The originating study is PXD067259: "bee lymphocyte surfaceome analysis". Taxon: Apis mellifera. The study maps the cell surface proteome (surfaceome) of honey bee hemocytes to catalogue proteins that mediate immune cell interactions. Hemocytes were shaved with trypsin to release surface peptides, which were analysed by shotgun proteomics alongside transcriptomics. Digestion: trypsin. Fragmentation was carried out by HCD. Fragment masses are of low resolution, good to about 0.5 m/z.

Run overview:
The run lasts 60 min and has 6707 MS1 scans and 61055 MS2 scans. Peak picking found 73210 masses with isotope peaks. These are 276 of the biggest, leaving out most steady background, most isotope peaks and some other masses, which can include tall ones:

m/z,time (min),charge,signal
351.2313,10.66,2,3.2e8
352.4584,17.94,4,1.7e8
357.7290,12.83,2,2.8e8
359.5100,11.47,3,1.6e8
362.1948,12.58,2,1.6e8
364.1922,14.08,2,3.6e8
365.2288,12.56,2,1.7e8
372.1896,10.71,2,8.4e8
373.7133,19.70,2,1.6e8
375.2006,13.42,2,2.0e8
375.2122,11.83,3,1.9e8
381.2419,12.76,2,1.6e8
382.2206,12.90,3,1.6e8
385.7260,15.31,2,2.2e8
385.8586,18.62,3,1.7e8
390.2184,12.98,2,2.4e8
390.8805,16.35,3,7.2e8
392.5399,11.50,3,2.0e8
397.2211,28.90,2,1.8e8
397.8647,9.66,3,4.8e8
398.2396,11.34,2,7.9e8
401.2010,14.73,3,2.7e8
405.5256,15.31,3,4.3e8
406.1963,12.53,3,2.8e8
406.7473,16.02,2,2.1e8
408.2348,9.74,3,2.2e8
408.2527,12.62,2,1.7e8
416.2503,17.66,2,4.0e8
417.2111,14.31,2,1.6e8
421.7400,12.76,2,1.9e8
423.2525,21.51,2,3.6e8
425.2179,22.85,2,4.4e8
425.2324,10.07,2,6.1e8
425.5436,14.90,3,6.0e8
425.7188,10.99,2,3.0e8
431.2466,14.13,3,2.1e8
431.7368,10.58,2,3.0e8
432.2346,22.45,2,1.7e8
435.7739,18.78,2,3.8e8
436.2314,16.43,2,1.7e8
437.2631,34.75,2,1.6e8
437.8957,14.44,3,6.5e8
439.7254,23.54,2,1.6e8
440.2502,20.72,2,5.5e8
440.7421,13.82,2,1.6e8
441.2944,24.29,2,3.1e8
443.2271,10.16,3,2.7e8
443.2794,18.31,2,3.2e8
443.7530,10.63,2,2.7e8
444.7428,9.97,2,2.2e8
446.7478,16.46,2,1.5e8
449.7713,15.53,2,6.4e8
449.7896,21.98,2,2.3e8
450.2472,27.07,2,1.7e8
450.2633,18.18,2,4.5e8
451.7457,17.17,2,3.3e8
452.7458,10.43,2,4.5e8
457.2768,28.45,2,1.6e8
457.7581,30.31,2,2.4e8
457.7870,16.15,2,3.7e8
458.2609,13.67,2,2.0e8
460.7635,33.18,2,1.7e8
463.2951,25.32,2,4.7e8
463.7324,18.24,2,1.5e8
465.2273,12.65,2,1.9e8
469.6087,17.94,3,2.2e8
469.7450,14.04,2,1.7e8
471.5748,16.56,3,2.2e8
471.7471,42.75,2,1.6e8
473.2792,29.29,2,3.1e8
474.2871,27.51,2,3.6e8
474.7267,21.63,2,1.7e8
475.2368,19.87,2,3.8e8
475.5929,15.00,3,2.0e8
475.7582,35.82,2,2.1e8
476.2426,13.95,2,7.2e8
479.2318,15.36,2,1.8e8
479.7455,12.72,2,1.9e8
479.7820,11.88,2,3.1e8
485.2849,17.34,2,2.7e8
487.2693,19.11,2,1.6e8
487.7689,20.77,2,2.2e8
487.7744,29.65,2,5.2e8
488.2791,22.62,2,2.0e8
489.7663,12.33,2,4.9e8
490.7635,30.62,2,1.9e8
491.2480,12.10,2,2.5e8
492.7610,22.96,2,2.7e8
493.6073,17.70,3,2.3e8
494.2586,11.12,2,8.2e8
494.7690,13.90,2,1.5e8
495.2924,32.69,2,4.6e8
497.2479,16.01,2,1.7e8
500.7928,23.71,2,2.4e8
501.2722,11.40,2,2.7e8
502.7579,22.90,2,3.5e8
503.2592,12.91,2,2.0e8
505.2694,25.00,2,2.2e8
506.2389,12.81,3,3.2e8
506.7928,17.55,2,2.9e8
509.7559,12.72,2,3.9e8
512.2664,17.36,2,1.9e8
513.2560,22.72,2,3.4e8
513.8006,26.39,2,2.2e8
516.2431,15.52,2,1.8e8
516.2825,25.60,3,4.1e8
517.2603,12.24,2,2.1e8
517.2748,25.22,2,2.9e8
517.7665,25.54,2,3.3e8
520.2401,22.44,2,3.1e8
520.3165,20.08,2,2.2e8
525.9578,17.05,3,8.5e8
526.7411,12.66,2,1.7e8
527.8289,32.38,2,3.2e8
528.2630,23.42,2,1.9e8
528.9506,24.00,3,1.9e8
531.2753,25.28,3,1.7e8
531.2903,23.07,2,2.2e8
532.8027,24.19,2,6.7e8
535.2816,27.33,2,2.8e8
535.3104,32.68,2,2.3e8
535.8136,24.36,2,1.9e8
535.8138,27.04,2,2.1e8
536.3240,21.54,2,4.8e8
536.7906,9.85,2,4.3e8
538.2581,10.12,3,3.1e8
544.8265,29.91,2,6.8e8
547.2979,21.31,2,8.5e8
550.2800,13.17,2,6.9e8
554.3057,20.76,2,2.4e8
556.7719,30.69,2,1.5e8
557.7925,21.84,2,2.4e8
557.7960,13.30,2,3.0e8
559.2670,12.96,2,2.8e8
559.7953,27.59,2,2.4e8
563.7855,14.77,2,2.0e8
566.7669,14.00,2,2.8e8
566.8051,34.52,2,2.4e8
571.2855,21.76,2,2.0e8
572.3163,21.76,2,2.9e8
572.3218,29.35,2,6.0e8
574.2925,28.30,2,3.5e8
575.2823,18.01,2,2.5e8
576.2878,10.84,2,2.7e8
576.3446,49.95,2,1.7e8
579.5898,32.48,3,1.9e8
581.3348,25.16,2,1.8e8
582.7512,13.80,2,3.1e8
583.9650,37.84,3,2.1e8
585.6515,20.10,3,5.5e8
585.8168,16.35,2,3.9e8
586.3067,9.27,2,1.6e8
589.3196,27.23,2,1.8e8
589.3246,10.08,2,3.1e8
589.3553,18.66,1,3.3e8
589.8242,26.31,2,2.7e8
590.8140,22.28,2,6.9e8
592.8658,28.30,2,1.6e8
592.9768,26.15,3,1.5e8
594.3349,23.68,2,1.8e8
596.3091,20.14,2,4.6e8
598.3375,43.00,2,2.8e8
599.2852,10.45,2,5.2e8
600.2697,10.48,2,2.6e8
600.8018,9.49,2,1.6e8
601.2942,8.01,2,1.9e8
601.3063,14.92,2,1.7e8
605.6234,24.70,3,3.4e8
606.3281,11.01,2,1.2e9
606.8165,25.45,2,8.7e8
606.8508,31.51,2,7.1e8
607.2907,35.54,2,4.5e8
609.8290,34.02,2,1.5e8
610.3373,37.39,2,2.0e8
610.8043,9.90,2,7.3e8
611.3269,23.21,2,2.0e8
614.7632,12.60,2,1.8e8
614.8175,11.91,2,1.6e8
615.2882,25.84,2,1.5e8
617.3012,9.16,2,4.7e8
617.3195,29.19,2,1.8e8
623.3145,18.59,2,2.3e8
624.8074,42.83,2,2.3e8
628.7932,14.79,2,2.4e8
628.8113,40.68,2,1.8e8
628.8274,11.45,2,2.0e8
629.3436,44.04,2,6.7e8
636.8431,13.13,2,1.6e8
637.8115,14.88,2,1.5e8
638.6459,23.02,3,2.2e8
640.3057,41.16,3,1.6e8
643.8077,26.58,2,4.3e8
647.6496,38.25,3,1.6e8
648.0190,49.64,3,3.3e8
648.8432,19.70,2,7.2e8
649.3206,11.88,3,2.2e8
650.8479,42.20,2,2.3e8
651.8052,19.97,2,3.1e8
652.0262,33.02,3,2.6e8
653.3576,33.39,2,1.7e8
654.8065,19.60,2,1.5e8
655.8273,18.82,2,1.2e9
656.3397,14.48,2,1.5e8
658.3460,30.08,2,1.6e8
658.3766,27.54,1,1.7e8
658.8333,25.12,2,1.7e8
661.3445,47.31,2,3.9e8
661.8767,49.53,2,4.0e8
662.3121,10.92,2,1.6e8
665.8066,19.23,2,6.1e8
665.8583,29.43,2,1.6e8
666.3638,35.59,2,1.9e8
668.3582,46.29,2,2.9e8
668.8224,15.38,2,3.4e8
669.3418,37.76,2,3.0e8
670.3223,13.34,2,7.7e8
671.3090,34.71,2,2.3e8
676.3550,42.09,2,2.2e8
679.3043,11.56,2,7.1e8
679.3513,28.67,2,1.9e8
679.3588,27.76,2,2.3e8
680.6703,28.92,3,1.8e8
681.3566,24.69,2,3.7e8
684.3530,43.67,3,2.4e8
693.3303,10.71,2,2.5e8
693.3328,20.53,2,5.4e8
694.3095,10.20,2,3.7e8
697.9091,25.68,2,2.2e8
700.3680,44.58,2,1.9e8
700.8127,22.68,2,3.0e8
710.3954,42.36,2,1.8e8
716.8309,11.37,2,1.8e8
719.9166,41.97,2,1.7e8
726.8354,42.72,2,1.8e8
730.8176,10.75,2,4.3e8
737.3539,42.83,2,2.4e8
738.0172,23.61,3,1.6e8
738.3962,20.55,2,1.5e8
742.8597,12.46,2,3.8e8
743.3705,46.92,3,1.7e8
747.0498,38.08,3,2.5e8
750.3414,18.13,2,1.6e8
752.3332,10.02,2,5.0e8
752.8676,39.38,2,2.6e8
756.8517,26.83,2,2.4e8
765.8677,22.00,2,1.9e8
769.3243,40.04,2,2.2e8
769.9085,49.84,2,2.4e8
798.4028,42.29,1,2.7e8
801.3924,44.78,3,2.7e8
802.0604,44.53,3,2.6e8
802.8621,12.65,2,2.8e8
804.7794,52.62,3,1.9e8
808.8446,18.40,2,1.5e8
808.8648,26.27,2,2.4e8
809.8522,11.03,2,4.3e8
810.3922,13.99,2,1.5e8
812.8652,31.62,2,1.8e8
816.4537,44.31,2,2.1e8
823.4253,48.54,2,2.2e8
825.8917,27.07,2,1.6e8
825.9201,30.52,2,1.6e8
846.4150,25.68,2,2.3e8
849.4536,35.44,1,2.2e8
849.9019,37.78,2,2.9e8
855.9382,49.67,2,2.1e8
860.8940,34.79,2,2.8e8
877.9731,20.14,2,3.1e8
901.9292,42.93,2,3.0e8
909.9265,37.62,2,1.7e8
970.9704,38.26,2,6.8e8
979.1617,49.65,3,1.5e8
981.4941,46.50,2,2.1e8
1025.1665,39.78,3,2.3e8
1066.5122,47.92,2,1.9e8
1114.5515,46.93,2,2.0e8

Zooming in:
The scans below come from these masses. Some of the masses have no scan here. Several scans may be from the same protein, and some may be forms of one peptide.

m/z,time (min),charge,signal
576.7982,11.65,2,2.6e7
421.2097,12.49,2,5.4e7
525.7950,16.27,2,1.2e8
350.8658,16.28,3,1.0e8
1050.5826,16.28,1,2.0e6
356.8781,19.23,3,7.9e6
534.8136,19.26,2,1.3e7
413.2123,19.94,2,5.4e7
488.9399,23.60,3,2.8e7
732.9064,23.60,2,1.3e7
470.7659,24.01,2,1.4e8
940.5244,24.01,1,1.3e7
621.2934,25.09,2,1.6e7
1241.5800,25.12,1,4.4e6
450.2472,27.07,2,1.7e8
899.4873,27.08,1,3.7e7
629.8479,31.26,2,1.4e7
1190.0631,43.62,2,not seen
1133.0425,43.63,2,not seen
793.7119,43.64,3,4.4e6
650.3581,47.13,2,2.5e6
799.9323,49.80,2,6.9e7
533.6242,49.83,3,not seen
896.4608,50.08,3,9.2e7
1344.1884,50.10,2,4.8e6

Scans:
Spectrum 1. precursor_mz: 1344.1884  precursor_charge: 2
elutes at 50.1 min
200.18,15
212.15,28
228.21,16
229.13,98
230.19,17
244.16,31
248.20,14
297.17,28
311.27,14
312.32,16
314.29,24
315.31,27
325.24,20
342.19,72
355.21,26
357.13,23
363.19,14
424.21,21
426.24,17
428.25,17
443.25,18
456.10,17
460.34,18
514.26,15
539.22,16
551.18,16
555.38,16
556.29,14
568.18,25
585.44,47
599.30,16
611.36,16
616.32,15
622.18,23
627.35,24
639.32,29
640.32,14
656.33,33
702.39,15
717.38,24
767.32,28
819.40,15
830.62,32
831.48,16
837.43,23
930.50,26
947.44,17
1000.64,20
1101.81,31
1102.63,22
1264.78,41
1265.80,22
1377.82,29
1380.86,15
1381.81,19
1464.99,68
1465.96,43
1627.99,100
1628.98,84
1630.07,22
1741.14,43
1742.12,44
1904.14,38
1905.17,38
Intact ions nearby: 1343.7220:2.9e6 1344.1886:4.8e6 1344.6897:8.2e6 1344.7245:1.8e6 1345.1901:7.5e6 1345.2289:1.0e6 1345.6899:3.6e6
Proposed peptides:
- NNINEAQYIYSLYTAVITRPDTK, probability 99%
From: Hexamerin 70a (Hex70a, A0A8U0WQF3)
Identified fragments:
* 248.20 = y2
* 363.19 = y3
* 460.34 = y4
* 616.32 = y5
* 717.38 = y6
* 830.62 = y7
* 1000.64 = y9
* 1101.81 = y10
* 1264.78 = y11
* 1377.82 = y12
* 1464.99 = y13
* 1627.99 = y14
* 1741.14 = y15
* 1904.14 = y16
* 229.13 = b2
* 342.19 = b3
* 456.10 = b4
* 585.44 = b5
* 656.33 = b6
* 947.44 = b8
* 443.25 = y4-NH3
* 599.30 = y5-NH3
* 212.15 = b2-NH3
* 325.24 = b3-NH3
* 568.18 = b5-NH3
* 639.32 = b6-NH3
* 767.32 = b7-NH3
* 930.50 = b8-NH3
* 314.29 = a3
* 428.25 = a4
* 640.32 = b6-NH3+i
* 831.48 = y7+i
* 1102.63 = y10+i
* 1265.80 = y11+i
* 1465.96 = y13+i
* 1628.98 = y14+i
* 1742.12 = y15+i
* 1905.17 = y16+i

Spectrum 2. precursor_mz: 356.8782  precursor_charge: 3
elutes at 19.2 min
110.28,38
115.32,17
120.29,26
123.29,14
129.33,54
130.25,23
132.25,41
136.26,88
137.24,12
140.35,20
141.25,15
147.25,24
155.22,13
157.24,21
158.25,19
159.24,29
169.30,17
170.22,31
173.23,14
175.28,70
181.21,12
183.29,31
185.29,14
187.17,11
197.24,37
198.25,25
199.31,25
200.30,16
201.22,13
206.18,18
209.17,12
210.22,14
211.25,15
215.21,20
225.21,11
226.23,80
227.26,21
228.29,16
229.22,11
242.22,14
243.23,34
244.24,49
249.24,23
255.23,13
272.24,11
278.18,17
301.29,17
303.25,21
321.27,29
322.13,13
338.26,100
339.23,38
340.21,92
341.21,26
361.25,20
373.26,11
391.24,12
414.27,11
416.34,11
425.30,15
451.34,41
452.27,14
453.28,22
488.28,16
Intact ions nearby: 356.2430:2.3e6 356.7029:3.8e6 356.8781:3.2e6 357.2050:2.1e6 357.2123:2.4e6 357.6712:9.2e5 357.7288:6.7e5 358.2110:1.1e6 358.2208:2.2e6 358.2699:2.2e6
Proposed peptides:
- KVYNLLYR, probability 98%
From: Hexamerin 70a (Hex70a, A0A8U0WQF3)
Identified fragments:
* 175.28 = y1
* 338.26 = y2
* 451.34 = y3
* 391.24 = b3
* 136.26 = immonium Y
* 452.27 = y3+i

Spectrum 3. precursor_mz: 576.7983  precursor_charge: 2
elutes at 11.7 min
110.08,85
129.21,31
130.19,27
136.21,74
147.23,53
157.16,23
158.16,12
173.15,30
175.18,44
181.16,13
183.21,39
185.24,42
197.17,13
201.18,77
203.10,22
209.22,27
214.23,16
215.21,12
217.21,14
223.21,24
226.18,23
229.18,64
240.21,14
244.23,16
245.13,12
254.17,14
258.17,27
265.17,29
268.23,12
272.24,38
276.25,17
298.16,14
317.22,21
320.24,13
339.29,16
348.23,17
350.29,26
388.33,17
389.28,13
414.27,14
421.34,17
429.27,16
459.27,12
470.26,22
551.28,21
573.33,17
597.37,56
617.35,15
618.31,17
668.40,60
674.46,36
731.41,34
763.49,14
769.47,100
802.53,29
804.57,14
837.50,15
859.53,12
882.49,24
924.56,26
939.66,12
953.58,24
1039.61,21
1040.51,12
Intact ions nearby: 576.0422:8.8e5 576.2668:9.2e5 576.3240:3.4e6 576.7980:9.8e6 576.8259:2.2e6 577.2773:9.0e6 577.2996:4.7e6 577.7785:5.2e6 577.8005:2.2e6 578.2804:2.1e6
Proposed peptides:
- IDSYTNAAAVK, probability 99%
From: Hexamerin 70a (Hex70a, A0A8U0WQF3)
Identified fragments:
* 147.23 = y1
* 317.22 = y3
* 388.33 = y4
* 459.27 = y5
* 573.33 = y6
* 674.46 = y7
* 837.50 = y8
* 924.56 = y9
* 1039.61 = y10
* 229.18 = b2
* 129.21 = y1-H2O
* 298.16 = b3-H2O
* 201.18 = a2
* 136.21 = immonium Y
* 1040.51 = y10+i

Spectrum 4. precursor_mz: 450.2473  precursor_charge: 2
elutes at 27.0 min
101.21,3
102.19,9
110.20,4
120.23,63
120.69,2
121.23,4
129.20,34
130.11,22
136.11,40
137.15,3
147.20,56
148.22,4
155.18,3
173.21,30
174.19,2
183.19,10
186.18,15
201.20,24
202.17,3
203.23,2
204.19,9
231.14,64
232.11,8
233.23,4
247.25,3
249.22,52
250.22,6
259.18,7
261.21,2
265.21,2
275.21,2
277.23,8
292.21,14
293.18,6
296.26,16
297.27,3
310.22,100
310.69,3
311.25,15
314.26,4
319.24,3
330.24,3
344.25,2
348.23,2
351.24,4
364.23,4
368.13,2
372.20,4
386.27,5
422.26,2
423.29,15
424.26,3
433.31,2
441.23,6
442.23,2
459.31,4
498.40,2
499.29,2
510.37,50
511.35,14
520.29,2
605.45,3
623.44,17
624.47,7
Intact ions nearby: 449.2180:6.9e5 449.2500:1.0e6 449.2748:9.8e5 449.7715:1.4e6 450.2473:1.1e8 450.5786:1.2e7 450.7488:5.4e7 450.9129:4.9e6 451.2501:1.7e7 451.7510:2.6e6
Proposed peptides:
- EFLSIYK, probability 99%
From: Hexamerin 70a (Hex70a, A0A8U0WQF3)
Identified fragments:
* 147.20 = y1
* 310.22 = y2
* 423.29 = y3
* 510.37 = y4
* 623.44 = y5
* 277.23 = b2
* 129.20 = y1-H2O
* 292.21 = y2-H2O
* 605.45 = y5-H2O
* 259.18 = b2-H2O
* 372.20 = b3-H2O
* 459.31 = b4-H2O
* 102.19 = a1
* 249.22 = a2
* 120.23 = immonium F
* 136.11 = immonium Y
* 424.26 = y3+i
* 511.35 = y4+i
* 624.47 = y5+i

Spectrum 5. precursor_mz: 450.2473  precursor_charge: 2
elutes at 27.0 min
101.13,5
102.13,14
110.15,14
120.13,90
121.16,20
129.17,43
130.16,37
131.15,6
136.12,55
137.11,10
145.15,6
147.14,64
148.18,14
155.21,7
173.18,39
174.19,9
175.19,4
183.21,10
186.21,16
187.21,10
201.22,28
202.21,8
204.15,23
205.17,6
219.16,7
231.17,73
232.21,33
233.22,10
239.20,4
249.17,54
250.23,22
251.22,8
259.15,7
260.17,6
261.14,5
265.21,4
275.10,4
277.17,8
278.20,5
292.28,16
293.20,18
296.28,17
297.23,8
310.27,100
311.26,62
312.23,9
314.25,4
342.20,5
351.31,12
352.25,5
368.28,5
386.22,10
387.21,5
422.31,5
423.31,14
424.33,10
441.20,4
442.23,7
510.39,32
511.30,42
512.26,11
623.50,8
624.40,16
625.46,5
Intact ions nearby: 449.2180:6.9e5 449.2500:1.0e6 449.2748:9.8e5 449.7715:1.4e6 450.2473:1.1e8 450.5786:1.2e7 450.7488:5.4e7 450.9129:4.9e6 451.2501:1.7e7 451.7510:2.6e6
The same precursor as scan 4 and at about the same time. The peaks in common include that scan's b2, y1, y2, y3, y4 and y5.
Proposed peptides:
- EFLSIYK, probability 98%
From: Hexamerin 70a (Hex70a, A0A8U0WQF3)
Identified fragments:
* 147.14 = y1
* 310.27 = y2
* 423.31 = y3
* 510.39 = y4
* 623.50 = y5
* 277.17 = b2
* 129.17 = y1-H2O
* 292.28 = y2-H2O
* 293.20 = y2-NH3
* 259.15 = b2-H2O
* 102.13 = a1
* 249.17 = a2
* 120.13 = immonium F
* 136.12 = immonium Y

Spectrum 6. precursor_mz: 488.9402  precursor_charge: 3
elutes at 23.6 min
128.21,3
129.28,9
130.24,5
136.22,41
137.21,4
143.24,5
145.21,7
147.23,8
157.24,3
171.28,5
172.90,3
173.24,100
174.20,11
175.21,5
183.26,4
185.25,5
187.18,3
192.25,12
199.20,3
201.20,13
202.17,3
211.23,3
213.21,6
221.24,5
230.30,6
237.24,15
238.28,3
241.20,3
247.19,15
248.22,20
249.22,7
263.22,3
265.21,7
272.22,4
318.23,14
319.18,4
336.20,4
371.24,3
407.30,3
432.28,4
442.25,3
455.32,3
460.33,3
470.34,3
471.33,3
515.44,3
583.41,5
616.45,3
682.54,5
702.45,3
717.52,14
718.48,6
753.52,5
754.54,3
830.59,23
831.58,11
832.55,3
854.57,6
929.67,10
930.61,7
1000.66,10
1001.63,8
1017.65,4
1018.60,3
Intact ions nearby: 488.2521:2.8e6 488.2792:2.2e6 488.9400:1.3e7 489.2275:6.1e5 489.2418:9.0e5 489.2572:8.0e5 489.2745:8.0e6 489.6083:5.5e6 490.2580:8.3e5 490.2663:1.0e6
Against scan 1, the neutral mass is about 1222.56 Da lighter. The peaks in common include scan 1's y2, y4, y5, y6, y7 and y9.
Proposed peptides:
- SLYTAVITRPDTK, probability 99%
From: Hexamerin 70a (Hex70a, A0A8U0WQF3)
Identified fragments:
* 147.23 = y1
* 248.22 = y2
* 460.33 = y4
* 616.45 = y5
* 717.52 = y6
* 830.59 = y7
* 929.67 = y8
* 1000.66 = y9
* 201.20 = b2
* 318.23 = b6^2
* 129.28 = y1-H2O
* 230.30 = y2-H2O
* 183.26 = b2-H2O
* 173.24 = a2
* 136.22 = immonium Y
* 718.48 = y6+i
* 930.61 = y8+i
* 1001.63 = y9+i

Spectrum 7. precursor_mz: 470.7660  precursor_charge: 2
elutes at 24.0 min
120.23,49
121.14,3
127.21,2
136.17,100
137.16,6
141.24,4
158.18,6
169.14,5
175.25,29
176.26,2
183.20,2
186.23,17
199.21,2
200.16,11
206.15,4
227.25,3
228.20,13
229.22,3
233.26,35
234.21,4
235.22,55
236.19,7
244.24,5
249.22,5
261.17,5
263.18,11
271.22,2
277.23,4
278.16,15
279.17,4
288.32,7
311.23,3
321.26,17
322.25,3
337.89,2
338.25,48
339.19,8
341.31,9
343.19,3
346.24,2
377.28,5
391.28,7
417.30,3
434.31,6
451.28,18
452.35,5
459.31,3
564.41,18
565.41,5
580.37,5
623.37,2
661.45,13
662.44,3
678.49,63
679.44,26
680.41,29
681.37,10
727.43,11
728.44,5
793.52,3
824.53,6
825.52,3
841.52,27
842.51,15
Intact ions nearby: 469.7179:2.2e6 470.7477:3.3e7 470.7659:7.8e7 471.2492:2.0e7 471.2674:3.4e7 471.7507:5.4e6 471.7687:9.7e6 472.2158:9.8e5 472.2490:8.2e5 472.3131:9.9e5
Against scan 2, the neutral mass is about 128.10 Da lighter. Recurring here: scan 2's y1, y2 and y3. Shifted by that mass: scan 2's b3 to 263.18 (b2 here).
Proposed peptides:
- VYNLLYR, probability 95%
From: Hexamerin 70a (Hex70a, A0A8U0WQF3)
Identified fragments:
* 175.25 = y1
* 338.25 = y2
* 451.28 = y3
* 564.41 = y4
* 678.49 = y5
* 841.52 = y6
* 263.18 = b2
* 377.28 = b3
* 158.18 = y1-NH3
* 321.26 = y2-NH3
* 434.31 = y3-NH3
* 661.45 = y5-NH3
* 824.53 = y6-NH3
* 235.22 = a2
* 136.17 = immonium Y
* 452.35 = y3+i
* 565.41 = y4+i
* 662.44 = y5-NH3+i
* 679.44 = y5+i
* 825.52 = y6-NH3+i
* 842.51 = y6+i

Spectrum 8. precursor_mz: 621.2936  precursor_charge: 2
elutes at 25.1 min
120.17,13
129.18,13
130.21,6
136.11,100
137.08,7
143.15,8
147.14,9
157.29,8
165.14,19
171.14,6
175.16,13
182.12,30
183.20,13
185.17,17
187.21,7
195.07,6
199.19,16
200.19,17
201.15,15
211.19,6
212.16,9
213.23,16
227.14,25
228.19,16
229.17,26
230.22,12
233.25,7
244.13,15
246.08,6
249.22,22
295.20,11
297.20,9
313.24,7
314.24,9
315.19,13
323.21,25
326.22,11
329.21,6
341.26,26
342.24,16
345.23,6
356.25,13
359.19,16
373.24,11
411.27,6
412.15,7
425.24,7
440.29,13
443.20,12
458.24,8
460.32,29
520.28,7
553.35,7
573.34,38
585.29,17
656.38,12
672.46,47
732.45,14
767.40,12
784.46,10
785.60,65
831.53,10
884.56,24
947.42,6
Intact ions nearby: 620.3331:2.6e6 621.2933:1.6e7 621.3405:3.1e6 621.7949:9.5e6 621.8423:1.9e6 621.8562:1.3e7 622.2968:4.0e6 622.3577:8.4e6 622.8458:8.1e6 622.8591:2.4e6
Relative to scan 1, the neutral mass is about 1445.79 Da lighter. The peaks in common include scan 1's b2, b5, b6 and b8. Shifted by that mass: scan 1's y14 to 182.12 (y1 here), y15 to 295.20 (y2 here), y16 to 458.24 (y3 here).
Proposed peptides:
- NNINEAQYIY, probability 99%
From: Hexamerin 70a (Hex70a, A0A8U0WQF3)
Identified fragments:
* 182.12 = y1
* 295.20 = y2
* 458.24 = y3
* 229.17 = b2
* 585.29 = b5
* 656.38 = b6
* 784.46 = b7
* 947.42 = b8
* 440.29 = y3-H2O
* 211.19 = b2-H2O
* 212.16 = b2-NH3
* 767.40 = b7-NH3
* 314.24 = a3
* 136.11 = immonium Y

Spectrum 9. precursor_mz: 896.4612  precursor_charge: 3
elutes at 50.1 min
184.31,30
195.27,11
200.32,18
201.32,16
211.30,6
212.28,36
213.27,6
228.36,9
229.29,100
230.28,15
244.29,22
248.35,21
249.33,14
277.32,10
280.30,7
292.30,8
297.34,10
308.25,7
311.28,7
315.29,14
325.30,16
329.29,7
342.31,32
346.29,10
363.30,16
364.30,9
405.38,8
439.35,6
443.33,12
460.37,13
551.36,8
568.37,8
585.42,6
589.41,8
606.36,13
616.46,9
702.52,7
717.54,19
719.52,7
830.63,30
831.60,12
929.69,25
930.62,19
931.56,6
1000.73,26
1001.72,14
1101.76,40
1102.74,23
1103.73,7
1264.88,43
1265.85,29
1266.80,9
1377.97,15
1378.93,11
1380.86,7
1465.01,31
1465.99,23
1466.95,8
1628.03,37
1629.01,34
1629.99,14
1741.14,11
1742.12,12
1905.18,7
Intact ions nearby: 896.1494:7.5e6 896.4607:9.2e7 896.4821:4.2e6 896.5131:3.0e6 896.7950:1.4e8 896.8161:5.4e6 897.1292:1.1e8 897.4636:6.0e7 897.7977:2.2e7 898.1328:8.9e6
The same neutral mass as scan 1, at another charge and at about the same time. Shared peaks include that scan's y7, y9, y10, y11, y12, y13, y14 and y15.
Proposed peptides:
- NNINEAQYIYSLYTAVITRPDTK, probability 99%
From: Hexamerin 70a (Hex70a, A0A8U0WQF3)
Identified fragments:
* 248.35 = y2
* 363.30 = y3
* 460.37 = y4
* 616.46 = y5
* 717.54 = y6
* 830.63 = y7
* 929.69 = y8
* 1000.73 = y9
* 1101.76 = y10
* 551.36 = y10^2
* 1264.88 = y11
* 1377.97 = y12
* 1465.01 = y13
* 1628.03 = y14
* 1741.14 = y15
* 229.29 = b2
* 342.31 = b3
* 585.42 = b5
* 346.29 = y3-NH3
* 443.33 = y4-NH3
* 211.30 = b2-H2O
* 212.28 = b2-NH3
* 325.30 = b3-NH3
* 439.35 = b4-NH3
* 568.37 = b5-NH3
* 831.60 = y7+i
* 930.62 = y8+i
* 1001.72 = y9+i
* 1102.74 = y10+i
* 1265.85 = y11+i
* 1378.93 = y12+i
* 1465.99 = y13+i
* 1629.01 = y14+i
* 1742.12 = y15+i

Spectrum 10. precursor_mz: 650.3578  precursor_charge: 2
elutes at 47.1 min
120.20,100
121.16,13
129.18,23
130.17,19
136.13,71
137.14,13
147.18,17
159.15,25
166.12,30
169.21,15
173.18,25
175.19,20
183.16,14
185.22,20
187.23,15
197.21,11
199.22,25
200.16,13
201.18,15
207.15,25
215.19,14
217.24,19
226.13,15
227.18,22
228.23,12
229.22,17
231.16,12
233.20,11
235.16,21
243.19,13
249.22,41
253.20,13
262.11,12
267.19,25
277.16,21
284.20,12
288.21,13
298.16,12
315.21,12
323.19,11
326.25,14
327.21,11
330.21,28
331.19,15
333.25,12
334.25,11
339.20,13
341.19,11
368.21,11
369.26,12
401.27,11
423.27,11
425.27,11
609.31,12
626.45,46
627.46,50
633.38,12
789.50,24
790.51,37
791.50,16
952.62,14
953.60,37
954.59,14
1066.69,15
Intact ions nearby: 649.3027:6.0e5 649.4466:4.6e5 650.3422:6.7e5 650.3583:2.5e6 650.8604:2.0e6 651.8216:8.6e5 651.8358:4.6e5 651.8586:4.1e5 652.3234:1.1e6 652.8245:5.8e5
Proposed peptides:
- FSLYYPQLLR, probability 99%
From: Hexamerin 70a (Hex70a, A0A8U0WQF3)
Identified fragments:
* 175.19 = y1
* 288.21 = y2
* 401.27 = y3
* 626.45 = y5
* 789.50 = y6
* 952.62 = y7
* 235.16 = b2
* 217.24 = b2-H2O
* 330.21 = b3-H2O
* 207.15 = a2
* 136.13 = immonium Y

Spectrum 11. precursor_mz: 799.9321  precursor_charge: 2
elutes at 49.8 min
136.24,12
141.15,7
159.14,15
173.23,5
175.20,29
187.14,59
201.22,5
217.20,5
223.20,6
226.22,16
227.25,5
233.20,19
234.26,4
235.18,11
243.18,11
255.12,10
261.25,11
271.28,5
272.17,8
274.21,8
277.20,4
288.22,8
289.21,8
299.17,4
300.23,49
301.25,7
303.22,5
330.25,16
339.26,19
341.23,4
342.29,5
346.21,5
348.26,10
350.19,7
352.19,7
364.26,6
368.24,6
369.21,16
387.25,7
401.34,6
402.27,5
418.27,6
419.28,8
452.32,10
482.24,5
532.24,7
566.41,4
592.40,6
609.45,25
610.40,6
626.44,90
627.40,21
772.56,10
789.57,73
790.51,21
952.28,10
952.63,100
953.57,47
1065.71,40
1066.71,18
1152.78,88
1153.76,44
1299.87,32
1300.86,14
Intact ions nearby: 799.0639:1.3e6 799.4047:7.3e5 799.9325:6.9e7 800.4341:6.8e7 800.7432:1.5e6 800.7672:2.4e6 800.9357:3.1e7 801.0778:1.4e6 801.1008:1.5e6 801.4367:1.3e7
Compared with scan 10, this peptide measures about 299.15 Da heavier. The peaks in common include that scan's y1, y2, y3, y5, y6 and y7.
Proposed peptides:
- GELFSLYYPQLLR, probability 99%
From: Hexamerin 70a (Hex70a, A0A8U0WQF3)
Identified fragments:
* 175.20 = y1
* 288.22 = y2
* 401.34 = y3
* 626.44 = y5
* 789.57 = y6
* 952.63 = y7
* 1065.71 = y8
* 1152.78 = y9
* 1299.87 = y10
* 187.14 = b2
* 300.23 = b3
* 271.28 = y2-NH3
* 609.45 = y5-NH3
* 772.56 = y6-NH3
* 159.14 = a2
* 272.17 = a3
* 419.28 = a4
* 136.24 = immonium Y
* 610.40 = y5-NH3+i
* 627.40 = y5+i
* 790.51 = y6+i
* 953.57 = y7+i
* 1066.71 = y8+i
* 1153.76 = y9+i
* 1300.86 = y10+i

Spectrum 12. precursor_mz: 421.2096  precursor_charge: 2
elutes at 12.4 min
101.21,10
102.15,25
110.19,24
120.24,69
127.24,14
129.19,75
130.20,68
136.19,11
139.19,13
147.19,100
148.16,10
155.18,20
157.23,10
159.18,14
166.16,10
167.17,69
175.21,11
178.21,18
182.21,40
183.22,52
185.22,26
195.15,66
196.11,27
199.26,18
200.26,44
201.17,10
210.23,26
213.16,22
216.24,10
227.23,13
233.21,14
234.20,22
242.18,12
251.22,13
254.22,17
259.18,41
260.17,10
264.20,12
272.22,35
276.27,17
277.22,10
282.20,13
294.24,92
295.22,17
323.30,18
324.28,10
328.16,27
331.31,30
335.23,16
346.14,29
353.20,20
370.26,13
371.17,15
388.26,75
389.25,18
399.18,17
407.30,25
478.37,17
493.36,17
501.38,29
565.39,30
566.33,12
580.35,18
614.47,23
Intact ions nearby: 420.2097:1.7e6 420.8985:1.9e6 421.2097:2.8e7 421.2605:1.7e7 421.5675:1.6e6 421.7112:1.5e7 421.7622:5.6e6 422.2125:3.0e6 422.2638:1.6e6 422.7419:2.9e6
Proposed peptides:
- EM(ox)SALFK, probability 99%
From: Hexamerin 70a (Hex70a, A0A8U0WQF3)
Identified fragments:
* 147.19 = y1
* 294.24 = y2
* 407.30 = y3
* 478.37 = y4
* 565.39 = y5
* 129.19 = y1-H2O
* 259.18 = b2-H2O
* 346.14 = b3-H2O
* 102.15 = a1
* 120.24 = immonium F
* 566.33 = y5+i

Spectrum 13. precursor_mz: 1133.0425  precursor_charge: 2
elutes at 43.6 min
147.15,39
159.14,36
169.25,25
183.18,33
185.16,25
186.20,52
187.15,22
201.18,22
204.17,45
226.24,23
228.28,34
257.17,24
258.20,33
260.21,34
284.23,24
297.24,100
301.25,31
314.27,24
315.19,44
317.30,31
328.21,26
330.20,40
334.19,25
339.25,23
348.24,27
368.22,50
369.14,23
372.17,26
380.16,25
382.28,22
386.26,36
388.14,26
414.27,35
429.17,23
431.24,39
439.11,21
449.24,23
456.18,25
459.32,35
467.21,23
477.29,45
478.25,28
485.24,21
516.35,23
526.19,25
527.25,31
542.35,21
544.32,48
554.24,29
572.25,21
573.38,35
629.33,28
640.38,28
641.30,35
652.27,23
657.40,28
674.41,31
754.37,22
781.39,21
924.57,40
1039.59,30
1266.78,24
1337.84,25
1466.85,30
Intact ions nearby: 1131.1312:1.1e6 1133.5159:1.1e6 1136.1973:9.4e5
Against scan 3, the neutral mass is about 1112.49 Da heavier. Shared peaks include scan 3's y1, y3, y5, y6, y7, y9 and y10.
Proposed peptides:
- EGQAWNIEANIDSYTNAAAVK, probability 99%
From: Hexamerin 70a (Hex70a, A0A8U0WQF3)
Identified fragments:
* 147.15 = y1
* 317.30 = y3
* 459.32 = y5
* 573.38 = y6
* 674.41 = y7
* 924.57 = y9
* 1039.59 = y10
* 1266.78 = y12
* 1337.84 = y13
* 1466.85 = y14
* 187.15 = b2
* 315.19 = b3
* 386.26 = b4
* 572.25 = b5
* 228.28 = y2-H2O
* 657.40 = y7-NH3
* 169.25 = b2-H2O
* 297.24 = b3-H2O
* 368.22 = b4-H2O
* 554.24 = b5-H2O
* 781.39 = b7-H2O
* 544.32 = a5

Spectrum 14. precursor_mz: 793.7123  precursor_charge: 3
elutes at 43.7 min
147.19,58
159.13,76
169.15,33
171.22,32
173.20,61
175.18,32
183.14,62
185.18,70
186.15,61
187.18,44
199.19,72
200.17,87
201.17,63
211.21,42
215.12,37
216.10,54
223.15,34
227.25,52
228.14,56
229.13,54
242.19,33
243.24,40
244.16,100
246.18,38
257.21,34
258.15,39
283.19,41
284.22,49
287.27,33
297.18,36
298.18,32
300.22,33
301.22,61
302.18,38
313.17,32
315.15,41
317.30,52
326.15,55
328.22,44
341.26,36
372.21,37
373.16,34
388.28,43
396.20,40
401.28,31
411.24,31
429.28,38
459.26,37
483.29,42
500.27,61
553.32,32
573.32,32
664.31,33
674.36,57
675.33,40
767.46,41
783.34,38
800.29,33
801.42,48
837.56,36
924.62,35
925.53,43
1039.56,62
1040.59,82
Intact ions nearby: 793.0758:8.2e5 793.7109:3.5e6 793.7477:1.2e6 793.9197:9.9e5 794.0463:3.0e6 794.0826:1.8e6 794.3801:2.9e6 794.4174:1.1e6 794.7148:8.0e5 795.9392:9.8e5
Compared with scan 13, the neutral mass is about 114.04 Da heavier. The peaks in common include scan 13's y1, y3, y5, y6, y7, y9 and y10. Moved by the same mass: scan 13's b2 to 301.22 (b3 here), b3 to 429.28 (b4 here), b4 to 500.27 (b5 here).
Proposed peptides:
- NEGQAWNIEANIDSYTNAAAVK, probability 99%
From: Hexamerin 70a (Hex70a, A0A8U0WQF3)
Identified fragments:
* 147.19 = y1
* 246.18 = y2
* 317.30 = y3
* 388.28 = y4
* 459.26 = y5
* 573.32 = y6
* 674.36 = y7
* 837.56 = y8
* 924.62 = y9
* 1039.56 = y10
* 244.16 = b2
* 301.22 = b3
* 429.28 = b4
* 500.27 = b5
* 800.29 = b7
* 216.10 = a2
* 159.13 = immonium W

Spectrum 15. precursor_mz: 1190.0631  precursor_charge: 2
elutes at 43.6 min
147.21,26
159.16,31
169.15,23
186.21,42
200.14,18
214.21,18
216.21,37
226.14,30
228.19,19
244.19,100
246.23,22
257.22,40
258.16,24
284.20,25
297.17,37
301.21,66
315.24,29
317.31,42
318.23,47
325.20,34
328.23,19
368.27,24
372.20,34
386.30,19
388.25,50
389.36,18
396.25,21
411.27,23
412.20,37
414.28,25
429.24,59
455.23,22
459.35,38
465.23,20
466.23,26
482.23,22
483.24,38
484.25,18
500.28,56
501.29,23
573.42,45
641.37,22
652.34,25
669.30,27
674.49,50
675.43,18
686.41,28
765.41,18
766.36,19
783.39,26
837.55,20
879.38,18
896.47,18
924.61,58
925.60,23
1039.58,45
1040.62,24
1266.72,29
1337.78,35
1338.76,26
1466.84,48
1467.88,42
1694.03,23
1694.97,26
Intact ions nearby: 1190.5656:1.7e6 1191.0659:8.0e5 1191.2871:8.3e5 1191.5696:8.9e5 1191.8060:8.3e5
Same neutral mass as scan 14, at another charge and at about the same time. Shared peaks include that scan's y3, y4, y5, y6, y7, y8, y9 and y10.
Proposed peptides:
- NEGQAWNIEANIDSYTNAAAVK, probability 99%
From: Hexamerin 70a (Hex70a, A0A8U0WQF3)
Identified fragments:
* 147.21 = y1
* 246.23 = y2
* 317.31 = y3
* 388.25 = y4
* 459.35 = y5
* 573.42 = y6
* 674.49 = y7
* 837.55 = y8
* 924.61 = y9
* 1039.58 = y10
* 1266.72 = y12
* 1337.78 = y13
* 1466.84 = y14
* 1694.03 = y16
* 244.19 = b2
* 301.21 = b3
* 429.24 = b4
* 500.28 = b5
* 686.41 = b6
* 228.19 = y2-H2O
* 226.14 = b2-H2O
* 284.20 = b3-NH3
* 411.27 = b4-H2O
* 412.20 = b4-NH3
* 482.23 = b5-H2O
* 483.24 = b5-NH3
* 669.30 = b6-NH3
* 783.39 = b7-NH3
* 896.47 = b8-NH3
* 216.21 = a2
* 159.16 = immonium W
* 389.36 = y4+i
* 501.29 = b5+i
* 675.43 = y7+i
* 925.60 = y9+i
* 1040.62 = y10+i
* 1338.76 = y13+i
* 1467.88 = y14+i
* 1694.97 = y16+i

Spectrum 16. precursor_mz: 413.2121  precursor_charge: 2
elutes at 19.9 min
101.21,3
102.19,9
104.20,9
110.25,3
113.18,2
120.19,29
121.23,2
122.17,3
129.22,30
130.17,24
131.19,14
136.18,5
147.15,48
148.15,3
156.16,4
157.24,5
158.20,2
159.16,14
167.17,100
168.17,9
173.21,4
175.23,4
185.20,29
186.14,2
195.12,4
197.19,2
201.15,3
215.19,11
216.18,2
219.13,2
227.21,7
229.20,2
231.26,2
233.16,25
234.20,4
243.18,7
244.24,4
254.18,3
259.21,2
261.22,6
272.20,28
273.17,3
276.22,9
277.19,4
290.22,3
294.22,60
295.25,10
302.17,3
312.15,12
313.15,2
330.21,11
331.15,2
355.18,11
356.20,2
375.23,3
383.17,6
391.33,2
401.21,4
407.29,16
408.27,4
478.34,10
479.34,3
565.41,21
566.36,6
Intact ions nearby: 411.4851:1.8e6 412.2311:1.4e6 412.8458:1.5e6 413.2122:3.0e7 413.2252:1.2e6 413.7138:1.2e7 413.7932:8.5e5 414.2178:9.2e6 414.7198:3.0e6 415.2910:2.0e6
Relative to scan 12, this peptide measures about 16.00 Da lighter. Recurring here: that scan's y1, y2, y3, y4 and y5.
Proposed peptides:
- EMSALFK, probability 99%
From: Hexamerin 70a (Hex70a, A0A8U0WQF3)
Identified fragments:
* 147.15 = y1
* 294.22 = y2
* 407.29 = y3
* 478.34 = y4
* 565.41 = y5
* 261.22 = b2
* 129.22 = y1-H2O
* 276.22 = y2-H2O
* 243.18 = b2-H2O
* 330.21 = b3-H2O
* 401.21 = b4-H2O
* 102.19 = a1
* 233.16 = a2
* 104.20 = immonium M
* 120.19 = immonium F
* 408.27 = y3+i
* 479.34 = y4+i
* 566.36 = y5+i

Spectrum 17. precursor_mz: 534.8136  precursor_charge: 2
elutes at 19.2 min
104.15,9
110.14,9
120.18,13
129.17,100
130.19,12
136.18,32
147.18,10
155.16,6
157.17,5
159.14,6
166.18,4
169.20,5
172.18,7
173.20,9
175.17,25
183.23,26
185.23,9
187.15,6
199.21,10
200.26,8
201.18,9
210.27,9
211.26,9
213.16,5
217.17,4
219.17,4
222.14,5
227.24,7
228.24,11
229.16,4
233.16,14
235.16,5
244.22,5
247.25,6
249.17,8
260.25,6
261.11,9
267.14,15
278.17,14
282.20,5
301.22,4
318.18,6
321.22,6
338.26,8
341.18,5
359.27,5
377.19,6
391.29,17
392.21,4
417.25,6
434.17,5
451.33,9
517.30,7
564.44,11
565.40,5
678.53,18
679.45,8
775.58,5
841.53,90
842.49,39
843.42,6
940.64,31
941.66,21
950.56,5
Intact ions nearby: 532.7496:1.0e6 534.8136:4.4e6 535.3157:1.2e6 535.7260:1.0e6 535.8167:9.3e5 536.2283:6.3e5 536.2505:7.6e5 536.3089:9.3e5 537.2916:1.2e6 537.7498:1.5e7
Same neutral mass as scan 2, in a different charge state and at about the same time. The peaks in common include that scan's b3, y1, y2 and y3.
Proposed peptides:
- KVYNLLYR, probability 99%
From: Hexamerin 70a (Hex70a, A0A8U0WQF3)
Identified fragments:
* 175.17 = y1
* 338.26 = y2
* 451.33 = y3
* 564.44 = y4
* 678.53 = y5
* 841.53 = y6
* 940.64 = y7
* 228.24 = b2
* 391.29 = b3
* 157.17 = y1-H2O
* 321.22 = y2-NH3
* 210.27 = b2-H2O
* 211.26 = b2-NH3
* 136.18 = immonium Y
* 392.21 = b3+i
* 565.40 = y4+i
* 679.45 = y5+i
* 842.49 = y6+i
* 941.66 = y7+i

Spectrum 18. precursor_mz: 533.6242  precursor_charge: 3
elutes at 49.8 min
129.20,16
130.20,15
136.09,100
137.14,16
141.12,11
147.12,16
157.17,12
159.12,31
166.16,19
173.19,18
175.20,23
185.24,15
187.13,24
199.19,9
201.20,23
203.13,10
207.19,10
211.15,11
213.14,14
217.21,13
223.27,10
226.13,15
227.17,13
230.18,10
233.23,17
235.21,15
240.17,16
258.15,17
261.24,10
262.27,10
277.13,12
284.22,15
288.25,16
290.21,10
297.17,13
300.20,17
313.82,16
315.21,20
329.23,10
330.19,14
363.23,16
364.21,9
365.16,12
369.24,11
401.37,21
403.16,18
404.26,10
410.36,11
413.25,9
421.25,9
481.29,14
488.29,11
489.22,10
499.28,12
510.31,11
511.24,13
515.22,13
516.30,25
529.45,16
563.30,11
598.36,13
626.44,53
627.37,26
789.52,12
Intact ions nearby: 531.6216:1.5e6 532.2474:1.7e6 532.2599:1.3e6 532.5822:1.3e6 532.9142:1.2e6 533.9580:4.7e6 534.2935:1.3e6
Same neutral mass as scan 11, in a different charge state and at about the same time. Shared peaks include scan 11's b2, b3, y1, y2, y3, y5 and y6.
Proposed peptides:
- GELFSLYYPQLLR, probability 99%
From: Hexamerin 70a (Hex70a, A0A8U0WQF3)
Identified fragments:
* 175.20 = y1
* 288.25 = y2
* 401.37 = y3
* 529.45 = y4
* 626.44 = y5
* 789.52 = y6
* 187.13 = b2
* 300.20 = b3
* 157.17 = y1-H2O
* 516.30 = b5-H2O
* 159.12 = a2
* 136.09 = immonium Y
* 627.37 = y5+i

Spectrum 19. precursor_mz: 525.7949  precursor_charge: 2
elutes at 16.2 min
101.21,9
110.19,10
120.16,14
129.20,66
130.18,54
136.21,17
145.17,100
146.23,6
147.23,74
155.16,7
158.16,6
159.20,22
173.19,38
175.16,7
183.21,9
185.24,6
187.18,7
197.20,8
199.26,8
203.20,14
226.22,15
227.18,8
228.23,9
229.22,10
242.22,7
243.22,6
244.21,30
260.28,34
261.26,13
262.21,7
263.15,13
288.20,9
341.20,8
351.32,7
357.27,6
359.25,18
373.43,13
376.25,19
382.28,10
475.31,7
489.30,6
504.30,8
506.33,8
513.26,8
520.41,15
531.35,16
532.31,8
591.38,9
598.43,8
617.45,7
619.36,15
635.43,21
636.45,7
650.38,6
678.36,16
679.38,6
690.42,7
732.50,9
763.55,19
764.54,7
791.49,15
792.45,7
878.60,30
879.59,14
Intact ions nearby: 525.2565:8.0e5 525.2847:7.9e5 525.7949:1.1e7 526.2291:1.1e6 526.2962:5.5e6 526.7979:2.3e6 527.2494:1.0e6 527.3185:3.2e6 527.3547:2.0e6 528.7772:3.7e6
Proposed peptides:
- TADKDFLLK, probability 99%
From: Hexamerin 70a (Hex70a, A0A8U0WQF3)
Identified fragments:
* 147.23 = y1
* 260.28 = y2
* 373.43 = y3
* 520.41 = y4
* 635.43 = y5
* 763.55 = y6
* 382.28 = y6^2
* 878.60 = y7
* 475.31 = y8^2
* 173.19 = b2
* 288.20 = b3
* 531.35 = b5
* 678.36 = b6
* 791.49 = b7
* 129.20 = y1-H2O
* 242.22 = y2-H2O
* 617.45 = y5-H2O
* 155.16 = b2-H2O
* 513.26 = b5-H2O
* 145.17 = a2
* 650.38 = a6
* 120.16 = immonium F
* 532.31 = b5+i
* 636.45 = y5+i
* 679.38 = b6+i
* 764.54 = y6+i
* 792.45 = b7+i
* 879.59 = y7+i

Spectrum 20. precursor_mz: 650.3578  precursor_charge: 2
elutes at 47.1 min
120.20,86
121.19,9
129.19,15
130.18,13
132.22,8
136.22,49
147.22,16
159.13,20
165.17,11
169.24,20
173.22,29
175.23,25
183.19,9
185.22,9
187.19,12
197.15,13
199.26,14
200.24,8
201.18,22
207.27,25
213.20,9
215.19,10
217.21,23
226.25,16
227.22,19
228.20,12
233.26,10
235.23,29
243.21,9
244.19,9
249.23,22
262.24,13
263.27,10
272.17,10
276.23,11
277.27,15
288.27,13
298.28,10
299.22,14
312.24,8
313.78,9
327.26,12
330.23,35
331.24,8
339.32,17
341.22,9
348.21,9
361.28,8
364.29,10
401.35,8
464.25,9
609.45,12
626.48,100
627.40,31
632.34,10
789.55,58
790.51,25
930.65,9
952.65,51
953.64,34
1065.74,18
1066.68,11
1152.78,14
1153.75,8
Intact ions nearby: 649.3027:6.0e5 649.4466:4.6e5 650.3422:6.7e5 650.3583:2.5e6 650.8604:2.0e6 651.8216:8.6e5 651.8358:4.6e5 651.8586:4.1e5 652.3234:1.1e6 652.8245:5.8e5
Same precursor as scan 10 and at about the same time. Recurring here: that scan's b2, y1, y2, y3, y5, y6 and y7.
Proposed peptides:
- FSLYYPQLLR, probability 99%
From: Hexamerin 70a (Hex70a, A0A8U0WQF3)
Identified fragments:
* 175.23 = y1
* 288.27 = y2
* 401.35 = y3
* 626.48 = y5
* 313.78 = y5^2
* 789.55 = y6
* 952.65 = y7
* 1065.74 = y8
* 1152.78 = y9
* 235.23 = b2
* 348.21 = b3
* 609.45 = y5-NH3
* 217.21 = b2-H2O
* 330.23 = b3-H2O
* 207.27 = a2
* 136.22 = immonium Y
* 627.40 = y5+i
* 790.51 = y6+i
* 953.64 = y7+i
* 1066.68 = y8+i
* 1153.75 = y9+i

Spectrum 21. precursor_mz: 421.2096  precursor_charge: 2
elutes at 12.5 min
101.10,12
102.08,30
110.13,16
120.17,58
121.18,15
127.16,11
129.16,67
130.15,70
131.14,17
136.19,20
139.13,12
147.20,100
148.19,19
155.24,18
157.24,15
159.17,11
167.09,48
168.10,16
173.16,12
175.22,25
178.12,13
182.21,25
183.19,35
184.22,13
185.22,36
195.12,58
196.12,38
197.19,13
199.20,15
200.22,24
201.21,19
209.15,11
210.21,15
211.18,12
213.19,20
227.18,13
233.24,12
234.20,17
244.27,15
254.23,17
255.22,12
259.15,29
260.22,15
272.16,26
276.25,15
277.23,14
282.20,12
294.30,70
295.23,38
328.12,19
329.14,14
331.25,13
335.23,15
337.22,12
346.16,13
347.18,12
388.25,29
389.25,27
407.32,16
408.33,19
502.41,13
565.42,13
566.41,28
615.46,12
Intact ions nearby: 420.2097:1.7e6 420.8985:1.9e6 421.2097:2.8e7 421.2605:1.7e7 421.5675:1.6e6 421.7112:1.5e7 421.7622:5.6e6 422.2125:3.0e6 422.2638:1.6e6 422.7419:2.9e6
The same precursor as scan 12 and at about the same time. Shared peaks include that scan's y1, y2, y3 and y5.
Proposed peptides:
- EM(ox)SALFK, probability 95%
From: Hexamerin 70a (Hex70a, A0A8U0WQF3)
Identified fragments:
* 147.20 = y1
* 294.30 = y2
* 407.32 = y3
* 565.42 = y5
* 129.16 = y1-H2O
* 259.15 = b2-H2O
* 346.16 = b3-H2O
* 102.08 = a1
* 120.17 = immonium F

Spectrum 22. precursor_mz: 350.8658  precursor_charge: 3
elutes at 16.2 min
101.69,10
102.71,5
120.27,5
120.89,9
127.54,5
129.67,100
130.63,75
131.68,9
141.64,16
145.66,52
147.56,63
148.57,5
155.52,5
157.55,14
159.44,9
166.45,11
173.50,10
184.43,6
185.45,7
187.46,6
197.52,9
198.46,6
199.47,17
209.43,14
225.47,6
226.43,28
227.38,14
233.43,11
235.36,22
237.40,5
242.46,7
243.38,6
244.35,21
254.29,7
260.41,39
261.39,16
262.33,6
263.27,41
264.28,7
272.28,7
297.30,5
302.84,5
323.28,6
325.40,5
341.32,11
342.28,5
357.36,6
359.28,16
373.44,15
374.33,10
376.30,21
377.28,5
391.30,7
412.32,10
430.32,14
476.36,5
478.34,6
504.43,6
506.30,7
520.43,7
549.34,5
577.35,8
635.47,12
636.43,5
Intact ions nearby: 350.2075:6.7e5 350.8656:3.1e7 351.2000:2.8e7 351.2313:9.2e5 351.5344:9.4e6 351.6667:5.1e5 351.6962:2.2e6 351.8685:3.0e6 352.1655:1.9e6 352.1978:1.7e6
The same neutral mass as scan 19, at another charge and at about the same time. Recurring here: scan 19's y1, y2, y3, y4 and y5.
Proposed peptides:
- TADKDFLLK, probability 99%
From: Hexamerin 70a (Hex70a, A0A8U0WQF3)
Identified fragments:
* 147.56 = y1
* 260.41 = y2
* 373.44 = y3
* 520.43 = y4
* 635.47 = y5
* 120.27 = immonium F
* 636.43 = y5+i

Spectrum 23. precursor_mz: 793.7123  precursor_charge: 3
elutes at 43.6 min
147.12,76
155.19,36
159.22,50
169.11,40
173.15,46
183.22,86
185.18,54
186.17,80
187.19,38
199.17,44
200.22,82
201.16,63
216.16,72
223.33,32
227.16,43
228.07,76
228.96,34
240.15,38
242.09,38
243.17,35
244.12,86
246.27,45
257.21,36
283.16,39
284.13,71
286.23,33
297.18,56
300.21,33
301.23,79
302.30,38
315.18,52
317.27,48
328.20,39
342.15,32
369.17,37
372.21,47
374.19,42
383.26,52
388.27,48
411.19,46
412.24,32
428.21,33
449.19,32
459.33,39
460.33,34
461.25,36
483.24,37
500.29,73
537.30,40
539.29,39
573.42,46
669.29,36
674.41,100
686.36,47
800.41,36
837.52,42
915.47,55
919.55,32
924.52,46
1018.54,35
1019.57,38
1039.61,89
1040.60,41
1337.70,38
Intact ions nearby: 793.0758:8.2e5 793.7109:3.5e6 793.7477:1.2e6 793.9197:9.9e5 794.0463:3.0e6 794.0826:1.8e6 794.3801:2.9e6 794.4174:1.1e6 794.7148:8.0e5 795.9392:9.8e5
Same precursor as scan 14 and at about the same time. Shared peaks include that scan's y3, y4, y5, y6, y7, y8, y9 and y10.
Proposed peptides:
- NEGQAWNIEANIDSYTNAAAVK, probability 99%
From: Hexamerin 70a (Hex70a, A0A8U0WQF3)
Identified fragments:
* 147.12 = y1
* 246.27 = y2
* 317.27 = y3
* 388.27 = y4
* 459.33 = y5
* 573.42 = y6
* 674.41 = y7
* 837.52 = y8
* 924.52 = y9
* 1039.61 = y10
* 1337.70 = y13
* 244.12 = b2
* 301.23 = b3
* 500.29 = b5
* 686.36 = b6
* 800.41 = b7
* 283.16 = b3-H2O
* 216.16 = a2
* 669.29 = y13^2 or b6-NH3
* 159.22 = immonium W
* 1040.60 = y10+i

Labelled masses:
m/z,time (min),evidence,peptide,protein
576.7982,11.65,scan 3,IDSYTNAAAVK,Hex70a
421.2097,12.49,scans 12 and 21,EM(ox)SALFK,Hex70a
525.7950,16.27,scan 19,TADKDFLLK,Hex70a
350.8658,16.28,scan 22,TADKDFLLK,Hex70a
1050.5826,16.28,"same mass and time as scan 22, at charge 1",TADKDFLLK,Hex70a
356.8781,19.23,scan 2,KVYNLLYR,Hex70a
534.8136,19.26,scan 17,KVYNLLYR,Hex70a
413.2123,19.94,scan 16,EMSALFK,Hex70a
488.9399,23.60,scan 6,SLYTAVITRPDTK,Hex70a
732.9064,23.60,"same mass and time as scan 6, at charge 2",SLYTAVITRPDTK,Hex70a
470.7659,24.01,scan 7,VYNLLYR,Hex70a
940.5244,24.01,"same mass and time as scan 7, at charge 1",VYNLLYR,Hex70a
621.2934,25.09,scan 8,NNINEAQYIY,Hex70a
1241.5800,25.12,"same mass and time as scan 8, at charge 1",NNINEAQYIY,Hex70a
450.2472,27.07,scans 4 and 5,EFLSIYK,Hex70a
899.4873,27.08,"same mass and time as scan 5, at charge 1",EFLSIYK,Hex70a
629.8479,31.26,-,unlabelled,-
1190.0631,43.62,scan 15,NEGQAWNIEANIDSYTNAAAVK,Hex70a
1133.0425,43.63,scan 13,EGQAWNIEANIDSYTNAAAVK,Hex70a
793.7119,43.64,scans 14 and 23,NEGQAWNIEANIDSYTNAAAVK,Hex70a
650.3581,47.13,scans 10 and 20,FSLYYPQLLR,Hex70a
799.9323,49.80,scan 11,GELFSLYYPQLLR,Hex70a
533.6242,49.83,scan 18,GELFSLYYPQLLR,Hex70a
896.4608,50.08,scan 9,NNINEAQYIYSLYTAVITRPDTK,Hex70a
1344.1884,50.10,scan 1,NNINEAQYIYSLYTAVITRPDTK,Hex70a

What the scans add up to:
- Scans 1, 2, 3, 4, 5, 6, 7, 8, 9, 10, 11, 12, 13, 14, 15, 16, 17, 18, 19, 20, 21, 22 and 23: 13 peptides of Hexamerin 70a (Hex70a, A0A8U0WQF3). These scans cover residues 28-36, 39-46, 59-87, 94-113 and 133-155 of its 684 residues.